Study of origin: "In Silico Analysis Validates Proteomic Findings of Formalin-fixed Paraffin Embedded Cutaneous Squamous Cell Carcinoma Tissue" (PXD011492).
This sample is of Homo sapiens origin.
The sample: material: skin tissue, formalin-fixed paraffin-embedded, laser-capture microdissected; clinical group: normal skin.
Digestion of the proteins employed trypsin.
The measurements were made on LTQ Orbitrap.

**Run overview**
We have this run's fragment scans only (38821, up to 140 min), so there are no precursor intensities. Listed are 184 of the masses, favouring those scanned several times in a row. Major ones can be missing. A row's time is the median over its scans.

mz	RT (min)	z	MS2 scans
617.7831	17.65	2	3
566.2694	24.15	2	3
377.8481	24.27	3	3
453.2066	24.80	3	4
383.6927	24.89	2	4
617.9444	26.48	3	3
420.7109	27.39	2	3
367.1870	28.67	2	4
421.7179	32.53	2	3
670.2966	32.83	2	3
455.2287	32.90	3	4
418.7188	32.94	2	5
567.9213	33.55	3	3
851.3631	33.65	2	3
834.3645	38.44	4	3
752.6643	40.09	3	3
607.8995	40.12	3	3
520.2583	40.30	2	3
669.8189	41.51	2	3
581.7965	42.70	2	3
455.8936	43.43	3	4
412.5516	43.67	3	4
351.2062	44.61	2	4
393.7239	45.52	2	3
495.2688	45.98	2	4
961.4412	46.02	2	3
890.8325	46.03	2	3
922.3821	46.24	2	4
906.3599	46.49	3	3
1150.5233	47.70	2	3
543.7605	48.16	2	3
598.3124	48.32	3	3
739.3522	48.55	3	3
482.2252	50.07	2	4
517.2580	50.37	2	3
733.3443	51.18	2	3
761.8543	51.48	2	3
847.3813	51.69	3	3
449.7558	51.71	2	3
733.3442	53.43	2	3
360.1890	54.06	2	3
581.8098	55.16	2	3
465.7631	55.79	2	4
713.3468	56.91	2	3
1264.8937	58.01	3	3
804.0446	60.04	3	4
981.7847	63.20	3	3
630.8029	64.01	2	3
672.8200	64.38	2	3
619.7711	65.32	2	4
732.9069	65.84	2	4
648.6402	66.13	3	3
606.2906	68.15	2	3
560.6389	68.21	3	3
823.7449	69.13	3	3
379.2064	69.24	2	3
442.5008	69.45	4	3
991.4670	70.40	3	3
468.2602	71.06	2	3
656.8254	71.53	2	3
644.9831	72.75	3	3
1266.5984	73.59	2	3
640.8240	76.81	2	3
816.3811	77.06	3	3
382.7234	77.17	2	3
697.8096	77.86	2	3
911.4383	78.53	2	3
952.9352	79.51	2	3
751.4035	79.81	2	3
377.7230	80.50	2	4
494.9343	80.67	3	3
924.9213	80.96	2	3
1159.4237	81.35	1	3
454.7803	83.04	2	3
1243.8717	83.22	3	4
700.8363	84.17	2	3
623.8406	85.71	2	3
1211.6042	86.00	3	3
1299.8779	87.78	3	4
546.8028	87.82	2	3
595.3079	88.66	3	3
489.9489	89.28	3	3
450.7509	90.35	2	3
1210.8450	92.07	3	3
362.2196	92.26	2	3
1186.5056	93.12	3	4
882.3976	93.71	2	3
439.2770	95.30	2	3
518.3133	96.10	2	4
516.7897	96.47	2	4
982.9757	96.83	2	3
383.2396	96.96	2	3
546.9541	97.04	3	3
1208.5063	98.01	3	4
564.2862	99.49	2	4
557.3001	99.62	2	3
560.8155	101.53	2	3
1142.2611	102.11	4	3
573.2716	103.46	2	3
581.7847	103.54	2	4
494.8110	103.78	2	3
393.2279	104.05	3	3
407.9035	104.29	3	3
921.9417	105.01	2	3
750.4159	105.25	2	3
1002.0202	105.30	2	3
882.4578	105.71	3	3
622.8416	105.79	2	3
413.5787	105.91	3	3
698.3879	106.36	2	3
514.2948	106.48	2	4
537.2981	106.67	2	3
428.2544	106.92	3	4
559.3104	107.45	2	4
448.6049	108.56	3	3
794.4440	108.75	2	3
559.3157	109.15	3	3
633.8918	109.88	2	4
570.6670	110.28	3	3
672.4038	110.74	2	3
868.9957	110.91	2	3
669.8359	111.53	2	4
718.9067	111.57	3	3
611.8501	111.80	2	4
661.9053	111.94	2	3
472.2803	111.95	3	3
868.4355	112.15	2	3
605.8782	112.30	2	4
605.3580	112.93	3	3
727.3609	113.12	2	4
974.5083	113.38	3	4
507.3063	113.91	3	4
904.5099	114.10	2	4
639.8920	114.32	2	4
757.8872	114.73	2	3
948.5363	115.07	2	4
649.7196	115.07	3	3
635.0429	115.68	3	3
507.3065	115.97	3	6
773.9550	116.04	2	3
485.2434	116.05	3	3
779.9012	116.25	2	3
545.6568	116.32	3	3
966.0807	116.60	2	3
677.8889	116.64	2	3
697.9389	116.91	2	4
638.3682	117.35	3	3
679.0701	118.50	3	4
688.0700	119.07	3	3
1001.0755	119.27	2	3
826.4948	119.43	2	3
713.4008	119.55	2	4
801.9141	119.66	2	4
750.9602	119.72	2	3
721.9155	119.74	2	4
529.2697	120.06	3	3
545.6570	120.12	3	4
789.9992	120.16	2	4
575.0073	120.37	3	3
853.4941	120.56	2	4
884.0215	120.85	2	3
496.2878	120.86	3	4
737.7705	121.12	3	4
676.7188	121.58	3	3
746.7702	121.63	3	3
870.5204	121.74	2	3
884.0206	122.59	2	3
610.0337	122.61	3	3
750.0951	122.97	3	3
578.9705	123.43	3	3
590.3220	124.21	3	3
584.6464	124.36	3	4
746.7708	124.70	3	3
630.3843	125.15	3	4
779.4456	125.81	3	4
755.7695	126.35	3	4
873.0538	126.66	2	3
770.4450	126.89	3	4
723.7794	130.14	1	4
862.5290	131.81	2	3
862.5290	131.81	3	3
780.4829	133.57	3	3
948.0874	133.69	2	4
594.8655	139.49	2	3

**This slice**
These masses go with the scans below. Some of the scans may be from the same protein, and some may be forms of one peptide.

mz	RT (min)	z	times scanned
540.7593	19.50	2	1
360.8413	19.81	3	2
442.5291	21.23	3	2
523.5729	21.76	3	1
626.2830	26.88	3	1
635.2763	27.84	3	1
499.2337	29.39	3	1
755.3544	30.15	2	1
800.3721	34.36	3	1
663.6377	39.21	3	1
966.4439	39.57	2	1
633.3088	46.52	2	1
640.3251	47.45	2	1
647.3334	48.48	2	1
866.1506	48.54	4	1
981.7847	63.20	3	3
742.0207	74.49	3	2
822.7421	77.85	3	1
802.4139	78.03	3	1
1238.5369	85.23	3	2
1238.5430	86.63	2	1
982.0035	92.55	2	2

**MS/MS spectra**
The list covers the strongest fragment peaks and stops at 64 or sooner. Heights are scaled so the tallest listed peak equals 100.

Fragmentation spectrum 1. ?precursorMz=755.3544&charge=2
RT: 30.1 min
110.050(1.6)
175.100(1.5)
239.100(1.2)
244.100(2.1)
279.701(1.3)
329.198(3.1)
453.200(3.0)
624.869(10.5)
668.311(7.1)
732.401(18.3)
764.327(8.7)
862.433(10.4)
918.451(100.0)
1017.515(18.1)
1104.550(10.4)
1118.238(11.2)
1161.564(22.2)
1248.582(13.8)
Annotation: [(329.198, "y3"), (732.401, "y7"), (918.451, "y9"), (1017.515, "y10"), (1104.550, "y11"), (1161.564, "y12"), (1248.582, "y13"), (668.311, "b15++")]
Peptide call: SSSSGSVGESSSK[Methyl]GPR - very low, 35%
Protein: Keratin, type I cytoskeletal 10 (KRT10, P13645) (or a close relative), if the peptide is right

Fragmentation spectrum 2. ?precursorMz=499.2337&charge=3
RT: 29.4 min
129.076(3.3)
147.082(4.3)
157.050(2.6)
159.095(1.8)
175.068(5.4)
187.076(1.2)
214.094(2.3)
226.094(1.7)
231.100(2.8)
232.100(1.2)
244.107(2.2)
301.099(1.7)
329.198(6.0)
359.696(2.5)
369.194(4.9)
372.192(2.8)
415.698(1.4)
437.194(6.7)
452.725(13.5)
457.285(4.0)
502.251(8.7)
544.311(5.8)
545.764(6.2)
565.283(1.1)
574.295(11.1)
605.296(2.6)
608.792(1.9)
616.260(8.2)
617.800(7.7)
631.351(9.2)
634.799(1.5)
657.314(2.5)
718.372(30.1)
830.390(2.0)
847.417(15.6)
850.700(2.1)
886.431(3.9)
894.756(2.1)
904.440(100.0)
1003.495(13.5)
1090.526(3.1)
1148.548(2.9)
Annotation: [(329.198, "y3"), (457.285, "y4"), (544.311, "y5"), (631.351, "y6"), (718.372, "y7"), (359.696, "y7++"), (847.417, "y8"), (904.440, "y9"), (452.725, "y9++"), (1003.495, "y10"), (502.251, "y10++"), (1090.526, "y11"), (574.295, "y12++"), (617.800, "y13++"), (175.068, "b2"), (830.390, "y8-NH3"), (415.698, "y8-NH3++"), (886.431, "y9-H2O"), (565.283, "y12-H2O++"), (608.792, "y13-H2O++")]
Peptide call: SSSSGSVGESSSKGPR - high, 99%
Protein: Keratin, type I cytoskeletal 10 (KRT10, P13645) (or a close relative)

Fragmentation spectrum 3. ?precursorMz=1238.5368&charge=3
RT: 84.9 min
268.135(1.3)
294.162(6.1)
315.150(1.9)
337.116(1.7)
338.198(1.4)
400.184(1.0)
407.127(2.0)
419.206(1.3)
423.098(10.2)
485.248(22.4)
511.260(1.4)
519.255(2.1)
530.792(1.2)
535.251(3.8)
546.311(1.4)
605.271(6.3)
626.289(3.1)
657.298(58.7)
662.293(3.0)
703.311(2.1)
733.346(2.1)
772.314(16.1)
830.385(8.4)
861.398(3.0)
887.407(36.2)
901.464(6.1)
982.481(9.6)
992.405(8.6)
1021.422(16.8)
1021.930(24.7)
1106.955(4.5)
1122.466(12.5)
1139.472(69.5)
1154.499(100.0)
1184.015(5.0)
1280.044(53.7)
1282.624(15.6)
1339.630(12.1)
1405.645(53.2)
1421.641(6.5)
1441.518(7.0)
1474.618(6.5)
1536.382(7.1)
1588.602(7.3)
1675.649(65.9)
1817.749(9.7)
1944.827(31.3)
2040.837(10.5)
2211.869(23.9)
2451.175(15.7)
Annotation: [(485.248, "y3"), (657.298, "y5"), (772.314, "y6"), (992.405, "y8"), (1139.472, "y9"), (1474.618, "y12"), (1588.602, "y14"), (1675.649, "y15"), (1944.827, "y18"), (1021.422, "y19++"), (605.271, "b6"), (662.293, "b7"), (830.385, "b9"), (887.407, "b10"), (626.289, "b14++"), (1405.645, "b16"), (1122.466, "y9-NH3"), (519.255, "int. PP[Oxidation]GPPG"), (535.251, "int. P[Oxidation]GPPGP[Oxidation]"), (1021.930, "y19++ isotope")]
Peptide call: GPQGHQGPAGPP[Oxidation]GPPGP[Oxidation]PGPP[Oxidation]GVSGGGYDFGYDGDFYR - very low, 10%; or GPQGHQGPAGP[Oxidation]PGPPGPP[Oxidation]GPP[Oxidation]GVSGGGYDFGYDGDFYR - very low, 10%; or GPQGHQGPAGP[Oxidation]PGPP[Oxidation]GPPGPP[Oxidation]GVSGGGYDFGYDGDFYR - very low, 10%
The peaks do not settle the modification site.
Protein: Collagen alpha-2(I) chain (COL1A2, P08123), if the peptide is right

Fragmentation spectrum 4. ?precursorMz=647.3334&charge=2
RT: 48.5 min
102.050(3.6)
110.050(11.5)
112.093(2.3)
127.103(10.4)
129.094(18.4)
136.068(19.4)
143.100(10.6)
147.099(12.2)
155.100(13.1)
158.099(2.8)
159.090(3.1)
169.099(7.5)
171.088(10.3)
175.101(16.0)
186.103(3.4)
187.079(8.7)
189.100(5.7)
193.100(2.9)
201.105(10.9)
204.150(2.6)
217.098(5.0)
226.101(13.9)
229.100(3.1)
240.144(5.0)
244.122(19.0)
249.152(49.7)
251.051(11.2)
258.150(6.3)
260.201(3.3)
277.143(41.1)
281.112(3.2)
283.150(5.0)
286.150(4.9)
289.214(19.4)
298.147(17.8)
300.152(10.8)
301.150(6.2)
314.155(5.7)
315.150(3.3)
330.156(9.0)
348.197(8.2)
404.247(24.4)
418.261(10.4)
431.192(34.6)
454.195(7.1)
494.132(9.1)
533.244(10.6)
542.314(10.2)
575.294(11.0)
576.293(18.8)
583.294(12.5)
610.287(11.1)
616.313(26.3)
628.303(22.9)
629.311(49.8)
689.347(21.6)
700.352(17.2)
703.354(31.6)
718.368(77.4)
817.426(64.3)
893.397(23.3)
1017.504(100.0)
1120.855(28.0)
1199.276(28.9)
Annotation: -
Peptide call: no reliable match

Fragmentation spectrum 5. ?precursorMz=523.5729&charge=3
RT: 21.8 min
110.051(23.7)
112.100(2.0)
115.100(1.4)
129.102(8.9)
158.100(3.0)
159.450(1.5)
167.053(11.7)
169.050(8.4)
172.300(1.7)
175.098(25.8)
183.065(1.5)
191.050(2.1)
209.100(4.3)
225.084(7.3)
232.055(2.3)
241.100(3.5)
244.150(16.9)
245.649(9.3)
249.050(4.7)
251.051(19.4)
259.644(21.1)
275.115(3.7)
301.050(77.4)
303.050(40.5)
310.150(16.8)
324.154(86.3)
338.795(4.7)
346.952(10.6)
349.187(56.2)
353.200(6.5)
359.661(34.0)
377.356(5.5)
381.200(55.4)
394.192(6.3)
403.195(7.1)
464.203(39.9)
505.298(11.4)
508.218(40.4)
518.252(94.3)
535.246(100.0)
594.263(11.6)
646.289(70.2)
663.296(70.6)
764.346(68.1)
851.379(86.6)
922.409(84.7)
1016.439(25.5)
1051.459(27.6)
Annotation: [(349.187, "y3"), (175.098, "y3++"), (464.203, "y4"), (535.246, "y5"), (663.296, "y6"), (764.346, "y7"), (851.379, "y8"), (922.409, "y9"), (1051.459, "y10"), (381.200, "b3"), (518.252, "b4"), (324.154, "b5++"), (403.195, "b7++"), (646.289, "y6-NH3"), (353.200, "a3")]
Peptide call: SRHHEASTQADSSR - high, 99%
Protein: Filaggrin (FLG, P20930)

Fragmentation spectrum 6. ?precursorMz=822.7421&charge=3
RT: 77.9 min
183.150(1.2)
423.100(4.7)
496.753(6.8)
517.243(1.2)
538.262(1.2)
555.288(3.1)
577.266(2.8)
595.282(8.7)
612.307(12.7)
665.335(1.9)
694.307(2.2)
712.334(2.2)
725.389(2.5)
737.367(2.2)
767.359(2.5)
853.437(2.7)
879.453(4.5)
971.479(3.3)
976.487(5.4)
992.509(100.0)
Annotation: [(555.288, "y5"), (612.307, "y6"), (725.389, "y7"), (879.453, "y9"), (992.509, "y10"), (496.753, "y10++"), (538.262, "y5-NH3"), (595.282, "y6-NH3")]
Peptide call: GPP[Oxidation]GPVGPSGKDGANGIP[Oxidation]GPIGPP[Oxidation]GP[Oxidation]R - very low, 15%; or GPP[Oxidation]GPVGPSGKDGANGIP[Oxidation]GPIGP[Oxidation]P[Oxidation]GPR - very low, 15%
The peaks do not settle the modification site.
Protein: Collagen alpha-1(II) chain (COL2A1, P02458), if the peptide is right

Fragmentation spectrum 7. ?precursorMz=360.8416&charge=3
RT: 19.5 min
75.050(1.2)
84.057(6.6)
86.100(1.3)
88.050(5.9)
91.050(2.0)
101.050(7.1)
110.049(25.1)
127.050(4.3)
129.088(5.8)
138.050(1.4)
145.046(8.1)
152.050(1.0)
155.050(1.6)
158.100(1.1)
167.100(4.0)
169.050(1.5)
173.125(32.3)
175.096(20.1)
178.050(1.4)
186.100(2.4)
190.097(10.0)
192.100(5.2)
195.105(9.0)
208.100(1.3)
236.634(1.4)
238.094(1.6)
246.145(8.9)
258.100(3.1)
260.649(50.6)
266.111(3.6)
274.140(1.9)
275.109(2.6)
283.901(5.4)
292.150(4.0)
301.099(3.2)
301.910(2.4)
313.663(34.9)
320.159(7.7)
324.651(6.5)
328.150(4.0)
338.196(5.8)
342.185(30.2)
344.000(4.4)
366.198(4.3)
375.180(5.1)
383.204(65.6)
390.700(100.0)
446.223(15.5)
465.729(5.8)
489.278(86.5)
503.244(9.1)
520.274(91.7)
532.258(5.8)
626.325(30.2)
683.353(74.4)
Annotation: [(489.278, "y4"), (626.325, "y5"), (683.353, "y6"), (342.185, "y6++"), (236.634, "y4-NH3++"), (446.223, "y8-NH3++")]
Peptide call: DGQPGHKGER - medium, 70%
Protein: Collagen alpha-2(I) chain (COL1A2, P08123), if the peptide is right

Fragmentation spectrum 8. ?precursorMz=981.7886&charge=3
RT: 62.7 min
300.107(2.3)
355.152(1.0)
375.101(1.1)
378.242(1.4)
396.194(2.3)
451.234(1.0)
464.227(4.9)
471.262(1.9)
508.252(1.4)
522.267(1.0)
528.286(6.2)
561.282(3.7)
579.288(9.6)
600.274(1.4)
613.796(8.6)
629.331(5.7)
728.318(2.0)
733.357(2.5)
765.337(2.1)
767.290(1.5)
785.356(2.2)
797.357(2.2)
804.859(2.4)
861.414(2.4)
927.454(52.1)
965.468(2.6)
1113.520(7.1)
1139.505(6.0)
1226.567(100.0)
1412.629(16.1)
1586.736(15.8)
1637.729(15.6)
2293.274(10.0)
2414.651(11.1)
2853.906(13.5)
Annotation: [(471.262, "y5"), (528.286, "y6"), (629.331, "y7"), (927.454, "y10"), (464.227, "y10++"), (1113.520, "y12"), (1226.567, "y13"), (613.796, "y13++"), (1412.629, "y15"), (1637.729, "y18"), (451.234, "b6"), (508.252, "b7"), (579.288, "b8"), (733.357, "b10"), (561.282, "b8-H2O"), (600.274, "int. PGP[Oxidation]QGF")]
Peptide call: GPPGAAGAPGP[Oxidation]QGFQGPAGEP[Oxidation]GEP[Oxidation]GQTGPAGAR - very low, 25%; or GPPGAAGAP[Oxidation]GPQGFQGPAGEP[Oxidation]GEP[Oxidation]GQTGPAGAR - very low, 15%
The peaks do not settle the modification site.
Protein: Collagen alpha-2(I) chain (COL1A2, P08123), if the peptide is right

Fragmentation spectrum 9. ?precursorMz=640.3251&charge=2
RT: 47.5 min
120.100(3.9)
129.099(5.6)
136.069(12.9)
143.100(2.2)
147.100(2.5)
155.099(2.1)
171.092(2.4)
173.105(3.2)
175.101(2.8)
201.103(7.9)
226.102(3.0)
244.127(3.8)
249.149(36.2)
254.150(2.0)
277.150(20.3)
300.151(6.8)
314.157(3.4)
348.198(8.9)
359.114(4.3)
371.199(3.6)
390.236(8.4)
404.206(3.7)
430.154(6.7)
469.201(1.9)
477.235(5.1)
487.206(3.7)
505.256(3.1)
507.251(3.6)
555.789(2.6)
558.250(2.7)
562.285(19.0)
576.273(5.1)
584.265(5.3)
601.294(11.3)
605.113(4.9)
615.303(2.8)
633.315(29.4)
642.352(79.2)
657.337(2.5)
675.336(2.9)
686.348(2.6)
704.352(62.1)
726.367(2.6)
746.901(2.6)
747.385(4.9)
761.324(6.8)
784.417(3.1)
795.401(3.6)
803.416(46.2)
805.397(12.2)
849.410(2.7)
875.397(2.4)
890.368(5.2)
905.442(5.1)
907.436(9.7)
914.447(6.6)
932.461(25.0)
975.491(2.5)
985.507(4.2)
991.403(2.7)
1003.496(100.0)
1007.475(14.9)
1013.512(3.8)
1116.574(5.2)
Annotation: [(390.236, "y3"), (505.256, "y4"), (562.285, "y5"), (633.315, "y6"), (704.352, "y7"), (803.416, "y8"), (932.461, "y9"), (1003.496, "y10"), (1116.574, "y11"), (277.150, "b2"), (348.198, "b3"), (477.235, "b4"), (615.303, "y6-H2O"), (686.348, "y7-H2O"), (914.447, "y9-H2O"), (985.507, "y10-H2O"), (244.127, "int. DK"), (300.151, "int. AEV"), (359.114, "int. AGDD")]
Peptide call: YLAEVAAGDDKK - high, 98%
Protein: 14-3-3 protein zeta/delta (YWHAZ, P63104)

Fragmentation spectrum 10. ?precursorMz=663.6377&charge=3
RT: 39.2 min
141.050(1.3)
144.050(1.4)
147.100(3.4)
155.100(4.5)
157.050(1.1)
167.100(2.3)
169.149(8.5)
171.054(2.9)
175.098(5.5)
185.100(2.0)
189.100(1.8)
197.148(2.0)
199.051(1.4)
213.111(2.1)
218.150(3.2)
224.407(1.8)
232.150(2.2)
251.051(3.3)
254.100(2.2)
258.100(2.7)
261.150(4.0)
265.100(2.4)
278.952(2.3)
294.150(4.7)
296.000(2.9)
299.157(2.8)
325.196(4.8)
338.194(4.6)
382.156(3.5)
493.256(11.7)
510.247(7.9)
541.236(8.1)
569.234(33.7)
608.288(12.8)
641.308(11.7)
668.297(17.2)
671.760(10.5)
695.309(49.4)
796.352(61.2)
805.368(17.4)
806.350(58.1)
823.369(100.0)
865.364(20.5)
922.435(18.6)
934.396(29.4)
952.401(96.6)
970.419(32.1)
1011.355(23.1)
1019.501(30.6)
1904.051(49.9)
Annotation: [(218.150, "y2"), (493.256, "y5"), (608.288, "y6"), (695.309, "y7"), (823.369, "y8"), (922.435, "y9"), (1019.501, "y10"), (510.247, "y10++"), (569.234, "b5"), (668.297, "b6"), (796.352, "b7"), (970.419, "b9"), (805.368, "y8-H2O"), (806.350, "y8-NH3"), (865.364, "b8-H2O"), (952.401, "b9-H2O"), (541.236, "a5")]
Peptide call: DTASH[Carbamidomethyl]VQSSPVQSDSSTAK - low, 45%; or [Carbamidomethyl]-DTASHVQSSPVQSDSSTAK - very low, 20%
The peaks do not settle the modification site.
Protein: Filaggrin (FLG, P20930), if the peptide is right

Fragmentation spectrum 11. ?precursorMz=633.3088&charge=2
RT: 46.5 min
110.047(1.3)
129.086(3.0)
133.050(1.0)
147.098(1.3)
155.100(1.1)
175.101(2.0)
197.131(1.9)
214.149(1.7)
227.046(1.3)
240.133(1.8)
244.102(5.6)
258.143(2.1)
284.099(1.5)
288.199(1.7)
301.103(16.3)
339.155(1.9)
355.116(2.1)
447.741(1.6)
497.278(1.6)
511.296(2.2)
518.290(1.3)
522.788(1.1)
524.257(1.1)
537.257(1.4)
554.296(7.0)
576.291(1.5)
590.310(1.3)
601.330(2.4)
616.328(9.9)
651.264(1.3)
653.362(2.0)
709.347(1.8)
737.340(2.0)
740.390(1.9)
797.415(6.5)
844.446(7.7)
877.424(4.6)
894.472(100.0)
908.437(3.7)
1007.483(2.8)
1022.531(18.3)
Annotation: [(497.278, "y5"), (554.296, "y6"), (653.362, "y7"), (740.390, "y8"), (797.415, "y9"), (894.472, "y10"), (447.741, "y10++"), (1022.531, "y12"), (355.116, "b4-NH3")]
Peptide call: DQGAPGSVGPAGPR - high, 99%
Protein: Collagen alpha-2(I) chain (COL1A2, P08123)

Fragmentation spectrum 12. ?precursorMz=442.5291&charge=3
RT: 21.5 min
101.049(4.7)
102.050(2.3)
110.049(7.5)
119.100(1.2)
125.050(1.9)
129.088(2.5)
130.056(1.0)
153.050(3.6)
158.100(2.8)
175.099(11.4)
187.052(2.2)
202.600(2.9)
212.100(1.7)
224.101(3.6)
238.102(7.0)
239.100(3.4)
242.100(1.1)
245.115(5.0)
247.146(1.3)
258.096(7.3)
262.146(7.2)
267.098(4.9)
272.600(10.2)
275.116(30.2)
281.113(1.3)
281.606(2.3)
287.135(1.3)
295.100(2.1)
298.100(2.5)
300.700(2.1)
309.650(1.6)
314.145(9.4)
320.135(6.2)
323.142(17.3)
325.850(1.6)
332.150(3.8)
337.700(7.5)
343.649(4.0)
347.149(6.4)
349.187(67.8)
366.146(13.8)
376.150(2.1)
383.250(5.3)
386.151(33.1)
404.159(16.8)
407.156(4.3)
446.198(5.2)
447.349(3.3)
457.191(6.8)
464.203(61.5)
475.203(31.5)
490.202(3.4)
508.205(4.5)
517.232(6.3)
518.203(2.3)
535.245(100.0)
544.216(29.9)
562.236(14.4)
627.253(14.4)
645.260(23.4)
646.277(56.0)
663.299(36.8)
Compared with scan 5, the neutral mass is about 243.13 Da lighter. The peaks in common include that scan's y3, y4, y5 and y6.
Annotation: [(349.187, "y3"), (464.203, "y4"), (535.245, "y5"), (663.299, "y6"), (475.203, "b4"), (238.102, "b4++"), (562.236, "b5"), (332.150, "b6++"), (446.198, "y4-H2O"), (517.232, "y5-H2O"), (646.277, "y6-NH3"), (386.151, "b3-H2O"), (457.191, "b4-H2O"), (544.216, "b5-H2O"), (323.142, "b6-H2O++")]
Peptide call: HHEASTQADSSR - high, 99%
Protein: Filaggrin (FLG, P20930)

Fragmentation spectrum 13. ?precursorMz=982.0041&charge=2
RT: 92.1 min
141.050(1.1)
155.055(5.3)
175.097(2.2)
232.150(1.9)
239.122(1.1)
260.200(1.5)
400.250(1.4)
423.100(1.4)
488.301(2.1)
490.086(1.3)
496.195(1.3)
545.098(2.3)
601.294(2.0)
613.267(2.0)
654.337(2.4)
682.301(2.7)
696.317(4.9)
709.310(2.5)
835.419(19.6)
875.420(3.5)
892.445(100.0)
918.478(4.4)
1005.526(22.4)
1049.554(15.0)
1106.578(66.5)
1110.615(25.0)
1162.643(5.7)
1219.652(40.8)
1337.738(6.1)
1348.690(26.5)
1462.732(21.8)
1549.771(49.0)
Annotation: [(696.317, "y5"), (892.445, "y7"), (1005.526, "y8"), (1106.578, "y9"), (1219.652, "y10"), (1348.690, "y11"), (1462.732, "y12"), (1549.771, "y13"), (875.420, "y7-NH3")]
Peptide call: LATQSNEITIPVTFE[Carbamidomethyl]SR - very low, 35%
Protein: Heat shock protein beta-1 (HSPB1, P04792), if the peptide is right

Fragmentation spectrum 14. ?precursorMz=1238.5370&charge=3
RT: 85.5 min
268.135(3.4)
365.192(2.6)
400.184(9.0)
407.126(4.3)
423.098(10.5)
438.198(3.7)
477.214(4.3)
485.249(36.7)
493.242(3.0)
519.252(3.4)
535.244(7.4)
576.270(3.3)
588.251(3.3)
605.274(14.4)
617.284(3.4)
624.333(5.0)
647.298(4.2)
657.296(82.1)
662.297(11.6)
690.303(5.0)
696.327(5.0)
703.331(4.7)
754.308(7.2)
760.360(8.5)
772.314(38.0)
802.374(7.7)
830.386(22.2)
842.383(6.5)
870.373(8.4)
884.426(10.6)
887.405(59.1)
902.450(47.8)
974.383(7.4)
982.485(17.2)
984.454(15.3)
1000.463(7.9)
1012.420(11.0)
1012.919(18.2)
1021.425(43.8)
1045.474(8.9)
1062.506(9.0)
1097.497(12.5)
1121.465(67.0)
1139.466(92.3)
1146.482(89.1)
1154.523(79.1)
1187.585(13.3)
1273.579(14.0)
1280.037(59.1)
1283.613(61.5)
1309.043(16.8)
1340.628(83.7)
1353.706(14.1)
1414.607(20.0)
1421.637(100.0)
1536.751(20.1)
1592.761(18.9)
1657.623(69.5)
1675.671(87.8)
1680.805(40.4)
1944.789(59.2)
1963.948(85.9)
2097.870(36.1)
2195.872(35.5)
Annotation: [(485.249, "y3"), (657.296, "y5"), (772.314, "y6"), (1139.466, "y9"), (1675.671, "y15"), (1944.789, "y18"), (1021.425, "y19++"), (2195.872, "y21"), (1309.043, "y26++"), (477.214, "b5"), (605.274, "b6"), (662.297, "b7"), (830.386, "b9"), (887.405, "b10"), (984.454, "b11"), (1097.497, "b12"), (1154.523, "b13"), (1421.637, "b16"), (754.308, "y6-H2O"), (974.383, "y8-H2O"), (1121.465, "y9-H2O"), (1657.623, "y15-H2O"), (1012.420, "y19-H2O++"), (1012.919, "y19-NH3++"), (588.251, "b6-NH3"), (870.373, "b10-NH3"), (617.284, "b14-H2O++"), (438.198, "int. P[Oxidation]GPP[Oxidation]G"), (519.252, "int. PP[Oxidation]GPPG"), (535.244, "int. PP[Oxidation]GPP[Oxidation]G")]
Peptide call: GPQGHQGPAGPP[Oxidation]GPP[Oxidation]GPPGPP[Oxidation]GVSGGGYDFGYDGDFYR - very low, 30%; or GPQGHQGPAGPP[Oxidation]GPPGPP[Oxidation]GPP[Oxidation]GVSGGGYDFGYDGDFYR - very low, 5%
The peaks do not settle the modification site.
Protein: Collagen alpha-2(I) chain (COL1A2, P08123), if the peptide is right

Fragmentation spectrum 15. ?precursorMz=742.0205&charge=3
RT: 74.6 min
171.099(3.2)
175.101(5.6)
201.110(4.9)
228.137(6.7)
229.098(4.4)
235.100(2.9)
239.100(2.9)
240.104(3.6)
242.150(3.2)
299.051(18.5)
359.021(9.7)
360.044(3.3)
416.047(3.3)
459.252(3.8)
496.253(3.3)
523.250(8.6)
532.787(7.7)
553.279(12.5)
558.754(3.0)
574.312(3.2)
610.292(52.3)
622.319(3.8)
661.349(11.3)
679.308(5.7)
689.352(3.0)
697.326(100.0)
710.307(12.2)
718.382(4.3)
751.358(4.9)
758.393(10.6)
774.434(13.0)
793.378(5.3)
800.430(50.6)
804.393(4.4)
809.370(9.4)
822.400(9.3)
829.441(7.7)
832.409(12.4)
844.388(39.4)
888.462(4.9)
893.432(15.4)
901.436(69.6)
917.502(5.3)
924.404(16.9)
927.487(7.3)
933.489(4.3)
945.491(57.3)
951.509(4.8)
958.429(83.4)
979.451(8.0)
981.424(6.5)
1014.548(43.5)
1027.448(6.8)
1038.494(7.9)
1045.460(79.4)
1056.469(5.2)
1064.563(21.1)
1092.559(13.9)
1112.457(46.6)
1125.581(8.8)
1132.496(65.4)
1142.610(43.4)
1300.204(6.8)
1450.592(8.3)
Annotation: [(496.253, "y4"), (553.279, "y5"), (610.292, "y6"), (697.326, "y7"), (844.388, "y8"), (958.429, "y10"), (1045.460, "y11"), (1132.496, "y12"), (574.312, "b6"), (661.349, "b7"), (774.434, "b8"), (888.462, "b10"), (945.491, "b11"), (1092.559, "b12"), (679.308, "y7-H2O"), (1027.448, "y11-H2O"), (927.487, "b11-H2O"), (917.502, "a11"), (1064.563, "a12")]
Peptide call: ISSSK[Methyl]GSLGGGFSSGGFSGGSFSR - medium, 80%
Protein: Keratin, type I cytoskeletal 10 (KRT10, P13645) (or a close relative), if the peptide is right

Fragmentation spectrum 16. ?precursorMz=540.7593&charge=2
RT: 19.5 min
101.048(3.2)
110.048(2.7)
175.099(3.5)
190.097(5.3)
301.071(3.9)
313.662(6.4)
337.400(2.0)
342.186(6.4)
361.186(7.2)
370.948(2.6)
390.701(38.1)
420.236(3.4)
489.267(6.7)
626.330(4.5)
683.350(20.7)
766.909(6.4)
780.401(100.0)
Annotation: [(361.186, "y3"), (489.267, "y4"), (626.330, "y5"), (683.350, "y6"), (342.186, "y6++"), (780.401, "y7"), (390.701, "y7++")]
Peptide call: DGQPGHKGER - fairly high, 90%
Protein: Collagen alpha-2(I) chain (COL1A2, P08123)

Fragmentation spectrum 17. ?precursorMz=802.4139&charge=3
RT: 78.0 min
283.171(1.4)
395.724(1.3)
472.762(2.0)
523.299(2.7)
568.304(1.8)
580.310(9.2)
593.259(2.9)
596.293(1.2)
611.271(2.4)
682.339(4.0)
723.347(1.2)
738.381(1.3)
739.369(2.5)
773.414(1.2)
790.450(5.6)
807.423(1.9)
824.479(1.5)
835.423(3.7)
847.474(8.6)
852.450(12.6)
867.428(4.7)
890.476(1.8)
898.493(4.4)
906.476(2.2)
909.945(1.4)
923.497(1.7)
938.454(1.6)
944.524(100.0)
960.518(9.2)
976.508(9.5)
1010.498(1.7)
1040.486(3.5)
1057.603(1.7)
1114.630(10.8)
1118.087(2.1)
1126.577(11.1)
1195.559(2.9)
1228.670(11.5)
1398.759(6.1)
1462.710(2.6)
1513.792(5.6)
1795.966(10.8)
Annotation: [(523.299, "y5"), (580.310, "y6"), (790.450, "y8"), (395.724, "y8++"), (847.474, "y9"), (944.524, "y10"), (472.762, "y10++"), (1057.603, "y11"), (1114.630, "y12"), (773.414, "y8-NH3")]
Peptide call: GPPGPVGPSGKDGAN[Deamidated]GIPGPIGPPGPR picked at isotope +2 - fairly high, 90%
Protein: Collagen alpha-1(II) chain (COL2A1, P02458)

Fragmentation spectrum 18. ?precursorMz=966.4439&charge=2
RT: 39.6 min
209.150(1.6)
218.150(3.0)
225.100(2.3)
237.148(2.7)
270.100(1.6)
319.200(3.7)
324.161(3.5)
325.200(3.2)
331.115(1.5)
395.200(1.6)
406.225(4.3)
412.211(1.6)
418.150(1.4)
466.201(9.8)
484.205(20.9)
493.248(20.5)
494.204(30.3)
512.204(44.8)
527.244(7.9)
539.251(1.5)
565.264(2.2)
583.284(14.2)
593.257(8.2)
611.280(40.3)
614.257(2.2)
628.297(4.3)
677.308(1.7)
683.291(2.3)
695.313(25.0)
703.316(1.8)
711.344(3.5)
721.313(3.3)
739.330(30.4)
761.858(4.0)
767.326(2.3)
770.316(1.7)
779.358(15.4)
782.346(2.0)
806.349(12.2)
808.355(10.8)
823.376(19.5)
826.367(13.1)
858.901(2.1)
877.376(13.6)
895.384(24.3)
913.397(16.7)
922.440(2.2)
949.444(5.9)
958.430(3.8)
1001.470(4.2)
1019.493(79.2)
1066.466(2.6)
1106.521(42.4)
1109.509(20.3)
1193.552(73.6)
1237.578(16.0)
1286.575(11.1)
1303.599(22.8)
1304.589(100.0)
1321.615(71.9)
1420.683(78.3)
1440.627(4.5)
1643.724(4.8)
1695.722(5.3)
Annotation: [(218.150, "y2"), (319.200, "y3"), (406.225, "y4"), (695.313, "y7"), (823.376, "y8"), (922.440, "y9"), (1019.493, "y10"), (1106.521, "y11"), (1193.552, "y12"), (1321.615, "y13"), (1420.683, "y14"), (779.358, "y15++"), (512.204, "b5"), (611.280, "b6"), (739.330, "b7"), (826.367, "b8"), (913.397, "b9"), (1109.509, "b11"), (1237.578, "b12"), (677.308, "y7-H2O"), (806.349, "y8-NH3"), (1001.470, "y10-H2O"), (1303.599, "y13-H2O"), (1304.589, "y13-NH3"), (494.204, "b5-H2O"), (593.257, "b6-H2O"), (721.313, "b7-H2O"), (808.355, "b8-H2O"), (895.384, "b9-H2O"), (583.284, "a6"), (395.200, "int. ASHV"), (527.244, "int. PVQSD")]
Peptide call: DTASHVQSSPVQSDSSTAK - high, 99%
Protein: Filaggrin (FLG, P20930)

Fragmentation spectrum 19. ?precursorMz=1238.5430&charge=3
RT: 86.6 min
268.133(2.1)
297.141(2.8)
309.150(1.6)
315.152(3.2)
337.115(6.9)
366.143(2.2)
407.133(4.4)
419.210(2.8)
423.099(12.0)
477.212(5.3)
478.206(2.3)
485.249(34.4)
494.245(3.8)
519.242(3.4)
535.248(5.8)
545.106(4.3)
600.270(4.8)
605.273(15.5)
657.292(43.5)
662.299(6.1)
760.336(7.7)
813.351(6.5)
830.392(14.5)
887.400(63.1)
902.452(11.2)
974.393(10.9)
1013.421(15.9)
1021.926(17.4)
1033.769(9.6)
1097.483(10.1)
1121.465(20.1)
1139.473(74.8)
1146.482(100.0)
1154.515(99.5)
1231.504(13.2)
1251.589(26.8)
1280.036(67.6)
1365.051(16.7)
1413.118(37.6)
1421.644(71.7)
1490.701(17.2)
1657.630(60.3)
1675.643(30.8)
Annotation: [(485.249, "y3"), (600.270, "y4"), (657.292, "y5"), (1139.473, "y9"), (1675.643, "y15"), (1013.421, "y19++"), (477.212, "b5"), (605.273, "b6"), (662.299, "b7"), (830.392, "b9"), (887.400, "b10"), (1097.483, "b12"), (1154.515, "b13"), (1251.589, "b14"), (1421.644, "b16"), (974.393, "y8-H2O"), (1121.465, "y9-H2O"), (1657.630, "y15-H2O"), (813.351, "b9-NH3"), (309.150, "int. GPPG"), (535.248, "int. PP[Oxidation]GPP[Oxidation]G")]
Peptide call: GPQGHQGPAGPP[Oxidation]GPP[Oxidation]GP[Oxidation]PGPPGVSGGGYDFGYDGDFYR - very low, 20%; or GPQGHQGPAGP[Oxidation]PGPP[Oxidation]GPP[Oxidation]GPPGVSGGGYDFGYDGDFYR - very low, 20%
The peaks do not settle the modification site.
Protein: Collagen alpha-2(I) chain (COL1A2, P08123), if the peptide is right

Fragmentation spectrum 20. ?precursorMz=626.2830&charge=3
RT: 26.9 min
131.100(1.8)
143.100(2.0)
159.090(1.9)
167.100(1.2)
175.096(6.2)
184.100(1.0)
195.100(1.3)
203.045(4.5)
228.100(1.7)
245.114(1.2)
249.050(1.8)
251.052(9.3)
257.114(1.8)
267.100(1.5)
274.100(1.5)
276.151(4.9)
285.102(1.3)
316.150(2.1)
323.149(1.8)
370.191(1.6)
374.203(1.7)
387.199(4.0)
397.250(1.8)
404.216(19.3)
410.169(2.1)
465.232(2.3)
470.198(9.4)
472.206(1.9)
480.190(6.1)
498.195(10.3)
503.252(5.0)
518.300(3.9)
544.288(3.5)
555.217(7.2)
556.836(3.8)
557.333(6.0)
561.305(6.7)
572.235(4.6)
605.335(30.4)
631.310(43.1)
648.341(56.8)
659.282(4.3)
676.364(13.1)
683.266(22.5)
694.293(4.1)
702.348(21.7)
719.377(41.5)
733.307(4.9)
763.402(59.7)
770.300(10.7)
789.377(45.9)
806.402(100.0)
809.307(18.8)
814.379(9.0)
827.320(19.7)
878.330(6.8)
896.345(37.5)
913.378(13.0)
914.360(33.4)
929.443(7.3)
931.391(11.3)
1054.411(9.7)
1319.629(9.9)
Annotation: [(561.305, "y4"), (648.341, "y5"), (719.377, "y6"), (806.402, "y7"), (274.100, "b3"), (498.195, "b5"), (555.217, "b6"), (683.266, "b7"), (770.300, "b8"), (827.320, "b9"), (914.360, "b10"), (387.199, "y3-H2O"), (544.288, "y4-NH3"), (631.310, "y5-NH3"), (702.348, "y6-NH3"), (789.377, "y7-NH3"), (480.190, "b5-H2O"), (809.307, "b9-H2O"), (896.345, "b10-H2O"), (470.198, "a5")]
Peptide call: SDASHGQSGSRSASRETR picked at isotope +1 - medium, 70%; or SDASHGQ[Deamidated]SGSRSASRETR - very low, 15%
The 1 Da shift has two readings: isotope or deamidation.
Protein: Filaggrin (FLG, P20930)

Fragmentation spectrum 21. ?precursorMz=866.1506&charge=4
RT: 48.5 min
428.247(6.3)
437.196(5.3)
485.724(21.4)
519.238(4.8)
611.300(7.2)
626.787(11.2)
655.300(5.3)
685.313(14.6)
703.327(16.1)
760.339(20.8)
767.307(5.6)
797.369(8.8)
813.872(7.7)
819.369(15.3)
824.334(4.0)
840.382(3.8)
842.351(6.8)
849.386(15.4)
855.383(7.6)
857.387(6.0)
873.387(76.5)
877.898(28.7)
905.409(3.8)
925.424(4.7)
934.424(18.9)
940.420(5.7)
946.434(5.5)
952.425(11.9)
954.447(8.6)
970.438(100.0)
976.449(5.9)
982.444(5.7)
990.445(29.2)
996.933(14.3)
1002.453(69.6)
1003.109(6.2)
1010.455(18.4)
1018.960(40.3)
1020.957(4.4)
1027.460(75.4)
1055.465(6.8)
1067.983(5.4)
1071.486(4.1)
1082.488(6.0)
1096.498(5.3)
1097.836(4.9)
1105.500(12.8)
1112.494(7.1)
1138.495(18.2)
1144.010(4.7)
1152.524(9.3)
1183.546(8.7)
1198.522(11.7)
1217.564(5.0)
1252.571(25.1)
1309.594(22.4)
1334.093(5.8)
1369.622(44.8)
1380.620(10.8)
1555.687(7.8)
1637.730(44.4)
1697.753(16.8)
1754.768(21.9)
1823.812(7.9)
Annotation: [(519.238, "y5"), (703.327, "y7"), (760.339, "y8"), (873.387, "y9"), (437.196, "y9++"), (970.438, "y10"), (485.724, "y10++"), (1027.460, "y11"), (1252.571, "y13"), (626.787, "y13++"), (1309.594, "y14"), (655.300, "y14++"), (1380.620, "y15"), (1637.730, "y18"), (819.369, "y18++"), (1823.812, "y20"), (976.449, "y21++"), (1198.522, "y26++"), (1097.836, "y36+++"), (1105.500, "b25++"), (685.313, "y7-H2O"), (855.383, "y9-H2O"), (952.425, "y10-H2O"), (1138.495, "y12-NH3"), (1067.983, "b24-H2O++"), (1096.498, "b25-H2O++")]
Peptide call: GLVGEP[Oxidation]GPAGSKGESGNKGEP[Oxidation]GSAGPQGPP[Oxidation]GPSGEEGK - very low, 35%
Protein: Collagen alpha-2(I) chain (COL1A2, P08123), if the peptide is right

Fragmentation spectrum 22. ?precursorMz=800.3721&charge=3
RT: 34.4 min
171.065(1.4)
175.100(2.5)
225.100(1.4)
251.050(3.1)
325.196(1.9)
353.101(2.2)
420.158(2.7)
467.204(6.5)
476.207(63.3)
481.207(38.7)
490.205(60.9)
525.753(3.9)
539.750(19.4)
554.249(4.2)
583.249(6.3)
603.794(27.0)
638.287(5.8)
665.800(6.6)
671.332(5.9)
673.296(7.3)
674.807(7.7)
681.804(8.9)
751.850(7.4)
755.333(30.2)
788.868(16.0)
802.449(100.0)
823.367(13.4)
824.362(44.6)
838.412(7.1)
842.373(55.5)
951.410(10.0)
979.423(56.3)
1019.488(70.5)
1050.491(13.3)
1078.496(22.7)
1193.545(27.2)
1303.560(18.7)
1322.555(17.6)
Compared with scan 18, this peptide measures about 467.22 Da heavier. Shared peaks include scan 18's y8, y10 and y12. Moved by the same mass: scan 18's b5 to 979.423 (b9 here), b6 to 1078.496 (b10 here).
Annotation: [(823.367, "y8"), (1019.488, "y10"), (1193.545, "y12"), (583.249, "b5"), (755.333, "b7"), (842.373, "b8"), (979.423, "b9"), (1078.496, "b10"), (539.750, "b10++"), (788.868, "b15++"), (824.362, "b8-H2O"), (481.207, "b9-H2O++"), (638.287, "b12-H2O++"), (681.804, "b13-H2O++"), (1050.491, "a10")]
Peptide call: SSHRDTASHVQSSPVQSDSSTAK - fairly high, 90%
Protein: Filaggrin (FLG, P20930)

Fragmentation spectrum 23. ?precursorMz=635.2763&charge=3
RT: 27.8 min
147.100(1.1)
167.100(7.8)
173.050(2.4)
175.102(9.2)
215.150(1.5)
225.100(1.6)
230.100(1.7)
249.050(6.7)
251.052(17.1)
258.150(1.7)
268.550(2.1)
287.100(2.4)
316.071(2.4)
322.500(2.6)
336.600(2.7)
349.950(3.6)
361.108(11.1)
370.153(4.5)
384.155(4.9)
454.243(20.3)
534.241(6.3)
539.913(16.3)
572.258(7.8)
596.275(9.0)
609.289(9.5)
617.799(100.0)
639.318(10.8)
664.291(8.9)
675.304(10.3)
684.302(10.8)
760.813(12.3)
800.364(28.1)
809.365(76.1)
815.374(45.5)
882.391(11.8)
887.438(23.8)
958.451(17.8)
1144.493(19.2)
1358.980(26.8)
Annotation: [(454.243, "y4"), (639.318, "y6"), (617.799, "y12++"), (675.304, "y13++"), (809.365, "y16++"), (539.913, "y16+++"), (287.100, "b3"), (384.155, "b4"), (609.289, "y12-NH3++"), (800.364, "y16-H2O++"), (596.275, "int. PP[Oxidation]GRDG")]
Peptide call: DGNPGNDGPP[Oxidation]GRDGQP[Oxidation]GHK - very low, 35%
Protein: Collagen alpha-2(I) chain (COL1A2, P08123), if the peptide is right

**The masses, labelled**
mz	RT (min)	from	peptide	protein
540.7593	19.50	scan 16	DGQPGHKGER	COL1A2
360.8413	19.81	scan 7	DGQPGHKGER (uncertain)	COL1A2, if the peptide is right
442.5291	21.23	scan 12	HHEASTQADSSR	FLG
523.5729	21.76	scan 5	SRHHEASTQADSSR	FLG
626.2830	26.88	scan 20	SDASHGQSGSRSASRETR picked at isotope +1 (uncertain)	FLG
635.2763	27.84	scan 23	DGNPGNDGPP[Oxidation]GRDGQP[Oxidation]GHK (only a guess)	COL1A2, if the peptide is right
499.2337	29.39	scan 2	SSSSGSVGESSSKGPR	KRT10 (or a close relative)
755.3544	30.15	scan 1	SSSSGSVGESSSK[Methyl]GPR (only a guess)	KRT10 (or a close relative), if the peptide is right
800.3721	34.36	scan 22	SSHRDTASHVQSSPVQSDSSTAK	FLG
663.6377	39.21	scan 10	DTASH[Carbamidomethyl]VQSSPVQSDSSTAK (only a guess)	FLG, if the peptide is right
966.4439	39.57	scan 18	DTASHVQSSPVQSDSSTAK	FLG
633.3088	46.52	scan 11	DQGAPGSVGPAGPR	COL1A2
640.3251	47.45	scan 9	YLAEVAAGDDKK	YWHAZ
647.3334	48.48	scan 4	unlabelled	-
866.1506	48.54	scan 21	GLVGEP[Oxidation]GPAGSKGESGNKGEP[Oxidation]GSAGPQGPP[Oxidation]GPSGEEGK (only a guess)	COL1A2, if the peptide is right
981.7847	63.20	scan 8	GPPGAAGAPGP[Oxidation]QGFQGPAGEP[Oxidation]GEP[Oxidation]GQTGPAGAR (only a guess)	COL1A2, if the peptide is right
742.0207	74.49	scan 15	ISSSK[Methyl]GSLGGGFSSGGFSGGSFSR (uncertain)	KRT10 (or a close relative), if the peptide is right
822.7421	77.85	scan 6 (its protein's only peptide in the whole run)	GPP[Oxidation]GPVGPSGKDGANGIP[Oxidation]GPIGPP[Oxidation]GP[Oxidation]R (only a guess)	COL2A1, if the peptide is right (rests on one peptide)
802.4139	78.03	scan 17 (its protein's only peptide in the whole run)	GPPGPVGPSGKDGAN[Deamidated]GIPGPIGPPGPR picked at isotope +2	COL2A1 (rests on one peptide)
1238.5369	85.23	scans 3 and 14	GPQGHQGPAGPP[Oxidation]GPP[Oxidation]GPPGPP[Oxidation]GVSGGGYDFGYDGDFYR (only a guess)	COL1A2, if the peptide is right
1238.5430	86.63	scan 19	GPQGHQGPAGPP[Oxidation]GPP[Oxidation]GP[Oxidation]PGPPGVSGGGYDFGYDGDFYR (only a guess)	COL1A2, if the peptide is right
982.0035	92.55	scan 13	LATQSNEITIPVTFE[Carbamidomethyl]SR (only a guess)	HSPB1, if the peptide is right

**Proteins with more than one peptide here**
- Scans 5, 12, 18, 20 and 22: 5 peptides of Filaggrin (FLG, P20930). These scans cover residues 3506-3517, 3797-3814, 3828-3841 and 3904-3926 of its 4061 residues. Scan 10 may belong here too.
- Scans 11 and 16: 2 peptides of Collagen alpha-2(I) chain (COL1A2, P08123). These scans cover residues 939-948 and 1040-1053 of its 1366 residues. Scans 3, 7, 8, 14, 19, 21 and 23 may belong here too.